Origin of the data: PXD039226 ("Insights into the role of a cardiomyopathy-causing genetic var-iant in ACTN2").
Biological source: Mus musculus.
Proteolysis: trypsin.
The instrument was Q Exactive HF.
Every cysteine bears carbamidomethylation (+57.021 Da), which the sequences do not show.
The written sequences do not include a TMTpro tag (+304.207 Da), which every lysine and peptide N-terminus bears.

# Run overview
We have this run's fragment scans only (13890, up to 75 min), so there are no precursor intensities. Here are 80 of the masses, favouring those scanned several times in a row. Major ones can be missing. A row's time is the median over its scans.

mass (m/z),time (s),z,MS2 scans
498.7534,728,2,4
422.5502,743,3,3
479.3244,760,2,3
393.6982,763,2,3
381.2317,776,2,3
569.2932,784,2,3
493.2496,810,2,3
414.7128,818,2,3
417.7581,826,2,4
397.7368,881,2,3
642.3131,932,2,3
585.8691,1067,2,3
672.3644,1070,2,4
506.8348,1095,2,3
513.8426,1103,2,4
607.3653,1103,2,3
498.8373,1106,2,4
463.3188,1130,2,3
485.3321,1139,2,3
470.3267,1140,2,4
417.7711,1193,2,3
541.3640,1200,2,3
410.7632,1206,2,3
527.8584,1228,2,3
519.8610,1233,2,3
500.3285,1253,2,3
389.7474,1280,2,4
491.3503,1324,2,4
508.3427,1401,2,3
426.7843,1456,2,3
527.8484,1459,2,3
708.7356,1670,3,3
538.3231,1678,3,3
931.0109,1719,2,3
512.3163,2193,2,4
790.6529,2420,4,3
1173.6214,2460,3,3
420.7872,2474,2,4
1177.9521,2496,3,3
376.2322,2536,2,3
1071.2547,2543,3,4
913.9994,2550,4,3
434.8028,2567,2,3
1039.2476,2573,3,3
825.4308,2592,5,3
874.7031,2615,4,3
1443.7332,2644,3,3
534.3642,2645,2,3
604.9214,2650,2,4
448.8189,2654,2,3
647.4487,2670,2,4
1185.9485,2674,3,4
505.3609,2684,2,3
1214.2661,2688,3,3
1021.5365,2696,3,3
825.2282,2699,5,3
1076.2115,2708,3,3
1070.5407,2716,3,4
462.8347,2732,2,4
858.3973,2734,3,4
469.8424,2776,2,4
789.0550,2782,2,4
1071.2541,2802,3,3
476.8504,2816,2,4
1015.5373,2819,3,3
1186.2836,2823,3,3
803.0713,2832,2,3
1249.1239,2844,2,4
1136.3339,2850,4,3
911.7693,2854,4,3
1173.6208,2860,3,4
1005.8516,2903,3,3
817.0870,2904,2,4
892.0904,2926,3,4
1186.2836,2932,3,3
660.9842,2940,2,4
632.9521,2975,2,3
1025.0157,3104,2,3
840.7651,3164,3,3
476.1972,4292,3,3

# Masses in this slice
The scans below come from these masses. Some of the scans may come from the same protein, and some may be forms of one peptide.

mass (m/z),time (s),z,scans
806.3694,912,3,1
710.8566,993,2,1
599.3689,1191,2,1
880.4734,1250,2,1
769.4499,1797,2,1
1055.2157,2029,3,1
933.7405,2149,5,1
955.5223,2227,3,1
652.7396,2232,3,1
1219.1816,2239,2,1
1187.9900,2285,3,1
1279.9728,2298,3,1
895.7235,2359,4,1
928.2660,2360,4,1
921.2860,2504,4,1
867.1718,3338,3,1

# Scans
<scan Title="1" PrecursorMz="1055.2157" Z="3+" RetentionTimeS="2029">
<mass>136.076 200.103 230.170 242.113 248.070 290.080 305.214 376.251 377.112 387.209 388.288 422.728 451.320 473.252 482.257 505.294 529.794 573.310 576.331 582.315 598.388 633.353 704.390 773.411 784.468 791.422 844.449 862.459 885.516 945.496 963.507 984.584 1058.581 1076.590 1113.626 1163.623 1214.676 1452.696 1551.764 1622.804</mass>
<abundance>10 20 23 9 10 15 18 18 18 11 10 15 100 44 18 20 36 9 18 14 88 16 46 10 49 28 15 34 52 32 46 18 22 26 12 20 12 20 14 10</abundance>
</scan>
What each peak is: 451.320 is y1, 598.388 is y2, 784.468 is y3, 885.516 is y4, 984.584 is y5, 1113.626 is y6, 1214.676 is y7, 376.251 is b1, 505.294 is b2, 576.331 is b3, 633.353 is b4, 704.390 is b5, 791.422 is b6, 862.459 is b7, 963.507 is b8, 1076.590 is b9, 1163.623 is b10, 1452.696 is b12, 1551.764 is b13, 1622.804 is b14, 773.411 is b6-H2O, 844.449 is b7-H2O, 945.496 is b8-H2O, 1058.581 is b9-H2O, 200.103 is AQ internal, 248.070 is SC internal, 290.080 is CE internal, 377.112 is SCE internal, 305.214 is cleaved tag
Putative IDs: {"AEAGASATLSCEVAQAQTEVTWFK": 0.99}
From: Obscurin (Obscn, A2AAJ9)

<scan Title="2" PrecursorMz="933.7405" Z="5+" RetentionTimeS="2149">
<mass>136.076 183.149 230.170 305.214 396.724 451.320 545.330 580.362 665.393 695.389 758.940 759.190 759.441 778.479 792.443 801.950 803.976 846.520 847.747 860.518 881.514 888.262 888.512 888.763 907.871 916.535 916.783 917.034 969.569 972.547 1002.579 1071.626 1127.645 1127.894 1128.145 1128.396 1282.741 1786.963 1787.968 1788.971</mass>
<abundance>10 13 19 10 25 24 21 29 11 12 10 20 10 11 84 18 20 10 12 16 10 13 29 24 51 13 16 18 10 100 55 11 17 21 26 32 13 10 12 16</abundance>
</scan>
What each peak is: 451.320 is y1, 580.362 is y2, 695.389 is y3, 792.443 is y4, 396.724 is y4²⁺, 1002.579 is y6, 907.871 is y21³⁺, 665.393 is b3, 778.479 is b4, 801.950 is b12²⁺, 972.547 is b15²⁺, 136.076 is Imm-Y, 305.214 is cleaved tag
Putative IDs: {"NVFIIGATNRPDIIDPAILRPGRLDQLIYIPLPDEK": 0.90}
From: Transitional endoplasmic reticulum ATPase (Vcp, Q01853)

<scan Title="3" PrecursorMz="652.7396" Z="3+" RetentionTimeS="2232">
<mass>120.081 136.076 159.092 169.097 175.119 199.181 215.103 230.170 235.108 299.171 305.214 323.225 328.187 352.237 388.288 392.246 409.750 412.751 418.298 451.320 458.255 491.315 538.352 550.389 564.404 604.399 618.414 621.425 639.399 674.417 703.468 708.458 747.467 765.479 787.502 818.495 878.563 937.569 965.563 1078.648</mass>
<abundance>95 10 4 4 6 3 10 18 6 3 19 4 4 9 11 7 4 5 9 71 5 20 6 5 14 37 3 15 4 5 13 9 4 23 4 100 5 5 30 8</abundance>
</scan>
What each peak is: 451.320 is y1, 564.404 is y2, 621.425 is y3, 708.458 is y4, 765.479 is y5, 878.563 is y6, 392.246 is b1, 491.315 is b2, 604.399 is b3, 703.468 is b4, 818.495 is b5, 965.563 is b6, 1078.648 is b7, 747.467 is y5-H2O, 937.569 is a6, 215.103 is VD internal, 328.187 is LVD internal, 120.081 is Imm-F, 305.214 is cleaved tag
Putative IDs: {"SVLVDFLIGSGLK": 0.99}
From: Inositol-3-phosphate synthase 1 (Isyna1, Q9JHU9)

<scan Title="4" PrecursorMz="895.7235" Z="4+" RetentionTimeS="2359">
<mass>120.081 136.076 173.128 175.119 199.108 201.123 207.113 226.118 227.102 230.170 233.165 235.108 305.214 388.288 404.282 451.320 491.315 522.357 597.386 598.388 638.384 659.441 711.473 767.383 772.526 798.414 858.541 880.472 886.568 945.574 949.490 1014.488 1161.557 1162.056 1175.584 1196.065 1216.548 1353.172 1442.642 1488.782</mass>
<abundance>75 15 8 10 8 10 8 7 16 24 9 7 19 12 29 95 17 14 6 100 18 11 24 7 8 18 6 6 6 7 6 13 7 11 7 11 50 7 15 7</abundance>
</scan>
What each peak is: 451.320 is y1, 598.388 is y2, 711.473 is y3, 858.541 is y4, 945.574 is y5, 404.282 is b1, 491.315 is b2, 638.384 is b3, 798.414 is b4, 1014.488 is b6, 1216.548 is b8, 1442.642 is b10, 1161.557 is b18²⁺, 1196.065 is b19-H2O²⁺, 173.128 is TV-CO internal, 199.108 is PE-CO internal, 201.123 is TV internal, 207.113 is SF-CO internal, 226.118 is PQ internal, 227.102 is PE internal, 235.108 is SF internal, 120.081 is Imm-F, 305.214 is cleaved tag, 1162.056 is b18²⁺ 13C
Putative IDs: {"VSFCTDSDPEPQGFHTVLSLLSFLFK": 0.99}
From: Inositol-3-phosphate synthase 1 (Isyna1, Q9JHU9)

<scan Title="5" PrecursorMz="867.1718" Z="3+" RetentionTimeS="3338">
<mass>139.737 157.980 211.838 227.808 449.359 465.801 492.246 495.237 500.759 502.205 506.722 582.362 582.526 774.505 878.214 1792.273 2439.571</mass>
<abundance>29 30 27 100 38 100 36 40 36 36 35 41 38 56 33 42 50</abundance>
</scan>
What each peak is: 582.362 is y2
Putative IDs: {"SYWNGAKRGYLLMK": 0.60}
From: G-protein coupled receptor-associated protein LMBRD2 (Lmbrd2, Q8C561), if the peptide is right

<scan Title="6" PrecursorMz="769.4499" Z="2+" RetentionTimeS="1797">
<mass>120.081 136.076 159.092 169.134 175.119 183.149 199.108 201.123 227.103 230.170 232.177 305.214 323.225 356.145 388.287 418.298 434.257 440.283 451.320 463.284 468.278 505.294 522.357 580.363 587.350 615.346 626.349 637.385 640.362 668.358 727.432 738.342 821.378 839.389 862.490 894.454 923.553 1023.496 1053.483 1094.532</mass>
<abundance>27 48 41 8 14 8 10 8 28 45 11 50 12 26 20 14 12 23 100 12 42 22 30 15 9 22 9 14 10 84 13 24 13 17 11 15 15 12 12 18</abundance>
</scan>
What each peak is: 451.320 is y1, 580.363 is y2, 727.432 is y3, 923.553 is y5, 468.278 is b1, 615.346 is b2, 440.283 is a1, 587.350 is a2, 120.081 is Imm-F, 136.076 is Imm-Y, 305.214 is cleaved tag
Putative IDs: {"YFPVFEK": 0.99}
From: Glutathione S-transferase A4 (Gsta4, P24472)

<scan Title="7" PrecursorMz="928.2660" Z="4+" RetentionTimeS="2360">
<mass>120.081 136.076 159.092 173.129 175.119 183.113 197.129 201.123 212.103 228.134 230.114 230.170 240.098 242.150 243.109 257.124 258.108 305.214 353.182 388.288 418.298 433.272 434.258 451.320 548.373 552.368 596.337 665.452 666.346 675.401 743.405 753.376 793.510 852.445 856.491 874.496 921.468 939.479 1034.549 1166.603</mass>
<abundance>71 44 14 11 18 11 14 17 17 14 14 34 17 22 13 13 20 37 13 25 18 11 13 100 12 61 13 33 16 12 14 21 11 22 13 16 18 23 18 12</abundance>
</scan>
What each peak is: 451.320 is y1, 552.368 is y2, 665.452 is y3, 793.510 is y4, 434.258 is b1, 666.346 is b3, 753.376 is b4, 852.445 is b5, 939.479 is b6, 1166.603 is b8, 921.468 is b6-H2O, 1034.549 is b7-H2O, 305.214 is cleaved tag
Putative IDs: {"ETMSVSLNQTVTQLQQLLQEVNQQLTK": 0.90}
From: Kinectin (Ktn1, Q61595)

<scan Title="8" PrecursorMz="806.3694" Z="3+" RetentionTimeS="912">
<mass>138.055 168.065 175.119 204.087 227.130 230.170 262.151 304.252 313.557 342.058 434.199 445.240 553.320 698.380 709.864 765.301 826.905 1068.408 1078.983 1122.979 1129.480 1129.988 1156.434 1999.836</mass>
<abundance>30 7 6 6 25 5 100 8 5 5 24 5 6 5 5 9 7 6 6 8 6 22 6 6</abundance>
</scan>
What each peak is: 175.119 is y1, 262.151 is y2, 434.199 is y4, 765.301 is y7, 1068.408 is y10, 826.905 is b13²⁺, 445.240 is b6-NH3²⁺, 709.864 is b11-H2O²⁺
Putative IDs: {"SRPSSSVQESSSESEDGDSR": 0.90}
From: Obscurin (Obscn, A2AAJ9)

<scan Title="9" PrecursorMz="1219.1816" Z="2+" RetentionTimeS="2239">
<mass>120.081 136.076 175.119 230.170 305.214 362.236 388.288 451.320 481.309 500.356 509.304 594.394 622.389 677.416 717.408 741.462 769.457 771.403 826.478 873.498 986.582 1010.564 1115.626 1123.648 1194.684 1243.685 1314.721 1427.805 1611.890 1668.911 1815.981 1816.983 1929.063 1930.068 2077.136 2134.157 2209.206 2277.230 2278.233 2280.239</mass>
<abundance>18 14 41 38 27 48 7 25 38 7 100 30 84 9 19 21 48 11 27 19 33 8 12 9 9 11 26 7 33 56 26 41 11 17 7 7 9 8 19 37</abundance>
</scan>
What each peak is: 175.119 is y1, 500.356 is y4, 717.408 is y6, 873.498 is y8, 986.582 is y9, 1115.626 is y10, 1243.685 is y11, 1314.721 is y12, 1427.805 is y13, 1611.890 is y15, 1668.911 is y16, 1815.981 is y17, 1929.063 is y18, 362.236 is b1, 509.304 is b2, 622.389 is b3, 769.457 is b4, 826.478 is b5, 1010.564 is b7, 1123.648 is b8, 1194.684 is b9, 481.309 is a2, 594.394 is a3, 741.462 is a4, 120.081 is Imm-F, 305.214 is cleaved tag, 1816.983 is y17 13C, 1930.068 is y18 13C
Putative IDs: {"GFLFGPSLAQELGVGCVLIR": 0.99}
From: Adenine phosphoribosyltransferase (Aprt, P08030)

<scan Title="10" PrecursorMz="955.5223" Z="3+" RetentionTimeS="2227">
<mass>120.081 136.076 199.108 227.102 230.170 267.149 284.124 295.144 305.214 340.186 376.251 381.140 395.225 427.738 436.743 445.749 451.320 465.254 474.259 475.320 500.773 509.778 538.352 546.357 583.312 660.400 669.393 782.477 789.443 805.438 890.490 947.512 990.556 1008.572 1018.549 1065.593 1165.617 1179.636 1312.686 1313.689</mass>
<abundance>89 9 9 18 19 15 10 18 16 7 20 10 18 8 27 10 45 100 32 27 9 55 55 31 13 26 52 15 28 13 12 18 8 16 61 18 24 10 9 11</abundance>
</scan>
What each peak is: 451.320 is y1, 538.352 is y2, 669.393 is y3, 782.477 is y4, 1008.572 is y6, 1065.593 is y7, 1179.636 is y8, 376.251 is b1, 475.320 is b2, 546.357 is b3, 660.400 is b4, 789.443 is b5, 890.490 is b6, 947.512 is b7, 1018.549 is b8, 1165.617 is b9, 1312.686 is b10, 990.556 is y6-H2O, 199.108 is PE-CO internal, 227.102 is PE internal, 267.149 is FF-CO internal, 284.124 is GPE internal, 295.144 is FF internal, 340.186 is PEI internal, 120.081 is Imm-F, 305.214 is cleaved tag, 1313.689 is b10 13C
Putative IDs: {"AVANETGAFFFLINGPEIMSK": 0.99}
From: Transitional endoplasmic reticulum ATPase (Vcp, Q01853)

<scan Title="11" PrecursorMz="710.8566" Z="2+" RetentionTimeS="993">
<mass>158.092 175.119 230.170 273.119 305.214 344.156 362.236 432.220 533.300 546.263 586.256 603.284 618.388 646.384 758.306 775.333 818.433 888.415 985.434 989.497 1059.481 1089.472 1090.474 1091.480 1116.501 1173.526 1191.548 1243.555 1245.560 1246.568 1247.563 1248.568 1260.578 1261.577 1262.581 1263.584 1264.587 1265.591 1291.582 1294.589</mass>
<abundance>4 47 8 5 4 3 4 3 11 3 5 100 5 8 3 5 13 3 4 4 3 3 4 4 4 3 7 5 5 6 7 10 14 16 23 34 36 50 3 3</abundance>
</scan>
What each peak is: 175.119 is y1, 432.220 is y4, 546.263 is y6, 603.284 is y7, 775.333 is y9, 888.415 is y10, 1059.481 is y12, 362.236 is b1, 533.300 is b3, 646.384 is b4, 818.433 is b6, 989.497 is b9, 158.092 is y1-NH3, 273.119 is y2-NH3, 344.156 is y3-NH3, 586.256 is y7-NH3, 758.306 is y9-NH3, 985.434 is y11-NH3, 618.388 is a4, 305.214 is cleaved tag
Putative IDs: {"GGNIGDGGGAADR": 0.99}
From: Transitional endoplasmic reticulum ATPase (Vcp, Q01853)

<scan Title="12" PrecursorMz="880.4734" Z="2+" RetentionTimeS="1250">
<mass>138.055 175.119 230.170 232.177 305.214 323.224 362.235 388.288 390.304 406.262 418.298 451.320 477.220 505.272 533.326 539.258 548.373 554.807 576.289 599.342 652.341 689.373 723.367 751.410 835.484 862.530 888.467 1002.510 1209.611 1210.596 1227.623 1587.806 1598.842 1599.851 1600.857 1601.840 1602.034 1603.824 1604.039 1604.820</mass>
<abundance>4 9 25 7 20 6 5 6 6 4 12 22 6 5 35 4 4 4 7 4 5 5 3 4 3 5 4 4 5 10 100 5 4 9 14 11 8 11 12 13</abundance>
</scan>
What each peak is: 175.119 is y1, 539.258 is y4, 652.341 is y5, 751.410 is y6, 888.467 is y7, 1002.510 is y8, 1227.623 is y10, 418.298 is b1, 533.326 is b2, 505.272 is b6²⁺, 554.807 is b7²⁺, 1209.611 is y10-H2O, 1210.596 is y10-NH3, 390.304 is a1, 477.220 is PQNH internal, 576.289 is PQNHV internal, 689.373 is PQNHVL internal, 305.214 is cleaved tag
Putative IDs: {"LDPQNHVLYSNR": 0.99}
From: Stress-induced-phosphoprotein 1 (Stip1, Q60864)

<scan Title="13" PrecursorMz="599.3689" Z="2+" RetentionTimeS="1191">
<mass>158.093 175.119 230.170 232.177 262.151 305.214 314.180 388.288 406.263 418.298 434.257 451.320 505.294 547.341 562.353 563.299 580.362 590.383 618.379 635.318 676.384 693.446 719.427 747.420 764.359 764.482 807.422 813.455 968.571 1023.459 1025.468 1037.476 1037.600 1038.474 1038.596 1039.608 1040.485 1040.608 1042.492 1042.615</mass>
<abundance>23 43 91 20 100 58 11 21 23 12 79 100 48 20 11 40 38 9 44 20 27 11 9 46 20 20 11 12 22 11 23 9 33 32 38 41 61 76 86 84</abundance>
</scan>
What each peak is: -
Putative IDs: no reliable match

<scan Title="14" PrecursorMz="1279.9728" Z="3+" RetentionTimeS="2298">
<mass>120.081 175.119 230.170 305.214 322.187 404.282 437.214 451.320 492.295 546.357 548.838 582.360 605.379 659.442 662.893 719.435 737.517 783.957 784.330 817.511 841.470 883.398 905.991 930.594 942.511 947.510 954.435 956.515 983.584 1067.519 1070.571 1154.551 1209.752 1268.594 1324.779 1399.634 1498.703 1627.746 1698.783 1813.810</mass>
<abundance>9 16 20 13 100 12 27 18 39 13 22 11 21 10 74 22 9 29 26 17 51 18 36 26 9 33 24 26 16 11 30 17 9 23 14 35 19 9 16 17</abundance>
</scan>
What each peak is: 175.119 is y1, 322.187 is y2, 437.214 is y3, 784.330 is y6, 883.398 is y7, 954.435 is y8, 1067.519 is y9, 1154.551 is y10, 1268.594 is y11, 1399.634 is y12, 1498.703 is y13, 1627.746 is y14, 1698.783 is y15, 1813.810 is y16, 737.517 is b1, 983.584 is b3, 492.295 is b3²⁺, 548.838 is b4²⁺, 1209.752 is b5, 605.379 is b5²⁺, 1324.779 is b6, 662.893 is b6²⁺, 719.435 is b7²⁺, 783.957 is b8²⁺, 841.470 is b9²⁺, 905.991 is b10²⁺, 956.515 is b11²⁺, 1070.571 is b13²⁺, 947.510 is b11-H2O²⁺, 120.081 is Imm-F, 305.214 is cleaved tag
Putative IDs: {"KMDLIDLEDETIDAEVMNSLAVTMDDFR": 0.99}
From: Transitional endoplasmic reticulum ATPase (Vcp, Q01853)

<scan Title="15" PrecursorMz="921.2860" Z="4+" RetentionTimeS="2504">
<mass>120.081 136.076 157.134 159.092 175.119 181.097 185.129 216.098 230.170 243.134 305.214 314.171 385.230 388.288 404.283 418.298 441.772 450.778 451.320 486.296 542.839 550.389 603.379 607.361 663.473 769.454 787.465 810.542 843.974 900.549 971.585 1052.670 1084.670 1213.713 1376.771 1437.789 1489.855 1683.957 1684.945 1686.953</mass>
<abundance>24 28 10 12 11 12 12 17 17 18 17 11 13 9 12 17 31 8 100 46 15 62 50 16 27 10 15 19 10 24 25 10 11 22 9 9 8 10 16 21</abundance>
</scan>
What each peak is: 451.320 is y1, 550.389 is y2, 663.473 is y3, 810.542 is y4, 1052.670 is y6, 418.298 is b1, 603.379 is b3, 787.465 is b5, 900.549 is b6, 971.585 is b7, 1084.670 is b8, 1213.713 is b9, 1376.771 is b10, 1489.855 is b11, 769.454 is b5-H2O, 1686.953 is b13-H2O, 157.134 is IA-CO internal, 185.129 is IA internal, 216.098 is NT internal, 243.134 is LE internal, 314.171 is ALE internal, 120.081 is Imm-F, 136.076 is Imm-Y, 305.214 is cleaved tag
Putative IDs: {"IGQPSIALEYINTAIESTPTLIELFLVK": 0.99}
From: N-alpha-acetyltransferase 15, NatA auxiliary subunit (Naa15, Q80UM3)

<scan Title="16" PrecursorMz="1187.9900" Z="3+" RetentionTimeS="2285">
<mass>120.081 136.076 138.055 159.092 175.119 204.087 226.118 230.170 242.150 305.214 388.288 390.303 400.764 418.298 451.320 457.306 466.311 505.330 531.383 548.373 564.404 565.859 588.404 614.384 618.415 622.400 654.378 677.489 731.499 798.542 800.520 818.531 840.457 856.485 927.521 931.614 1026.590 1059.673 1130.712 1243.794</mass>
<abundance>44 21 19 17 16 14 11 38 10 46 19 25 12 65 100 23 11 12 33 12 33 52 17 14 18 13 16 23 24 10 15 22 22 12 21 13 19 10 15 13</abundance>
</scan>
What each peak is: 451.320 is y1, 614.384 is y2, 856.485 is y4, 927.521 is y5, 1026.590 is y6, 505.330 is b2, 618.415 is b3, 731.499 is b4, 818.531 is b5, 931.614 is b6, 1059.673 is b7, 1130.712 is b8, 1243.794 is b9, 800.520 is b5-H2O, 136.076 is Imm-Y, 305.214 is cleaved tag
Putative IDs: {"TVLLSLQALLAAAEPDDPQDAVVANQYK": 0.90}
From: Ubiquitin-conjugating enzyme E2 K (Ube2k, P61087)

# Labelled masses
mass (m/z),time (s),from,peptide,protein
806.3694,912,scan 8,SRPSSSVQESSSESEDGDSR,Obscn
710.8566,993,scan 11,GGNIGDGGGAADR,Vcp
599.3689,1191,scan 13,no label,-
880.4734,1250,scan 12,LDPQNHVLYSNR,Stip1
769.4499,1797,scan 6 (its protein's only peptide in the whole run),YFPVFEK,Gsta4 (rests on one peptide)
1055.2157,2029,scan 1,AEAGASATLSCEVAQAQTEVTWFK,Obscn
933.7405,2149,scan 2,NVFIIGATNRPDIIDPAILRPGRLDQLIYIPLPDEK,Vcp
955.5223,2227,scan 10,AVANETGAFFFLINGPEIMSK,Vcp
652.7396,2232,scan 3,SVLVDFLIGSGLK,Isyna1
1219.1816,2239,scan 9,GFLFGPSLAQELGVGCVLIR,Aprt
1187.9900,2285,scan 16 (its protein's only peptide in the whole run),TVLLSLQALLAAAEPDDPQDAVVANQYK,Ube2k (rests on one peptide)
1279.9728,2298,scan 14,KMDLIDLEDETIDAEVMNSLAVTMDDFR,Vcp
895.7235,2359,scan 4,VSFCTDSDPEPQGFHTVLSLLSFLFK,Isyna1
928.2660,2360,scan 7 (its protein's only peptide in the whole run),ETMSVSLNQTVTQLQQLLQEVNQQLTK,Ktn1 (rests on one peptide)
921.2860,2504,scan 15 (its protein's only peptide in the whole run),IGQPSIALEYINTAIESTPTLIELFLVK,Naa15 (rests on one peptide)
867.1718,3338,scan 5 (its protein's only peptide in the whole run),SYWNGAKRGYLLMK (uncertain),"Lmbrd2, if the peptide is right (rests on one peptide)"

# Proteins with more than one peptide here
- Scans 1 and 8: 2 peptides of Obscurin (Obscn, A2AAJ9). These scans cover residues 967-990 and 6528-6547 of its 8886 residues.
- Scans 2, 10, 11 and 14: 4 peptides of Transitional endoplasmic reticulum ATPase (Vcp, Q01853). These scans cover residues 257-277, 426-453, 587-599 and 616-651 of its 806 residues.
- Scans 3 and 4: 2 peptides of Inositol-3-phosphate synthase 1 (Isyna1, Q9JHU9). These scans cover residues 313-325 and 440-465 of its 557 residues.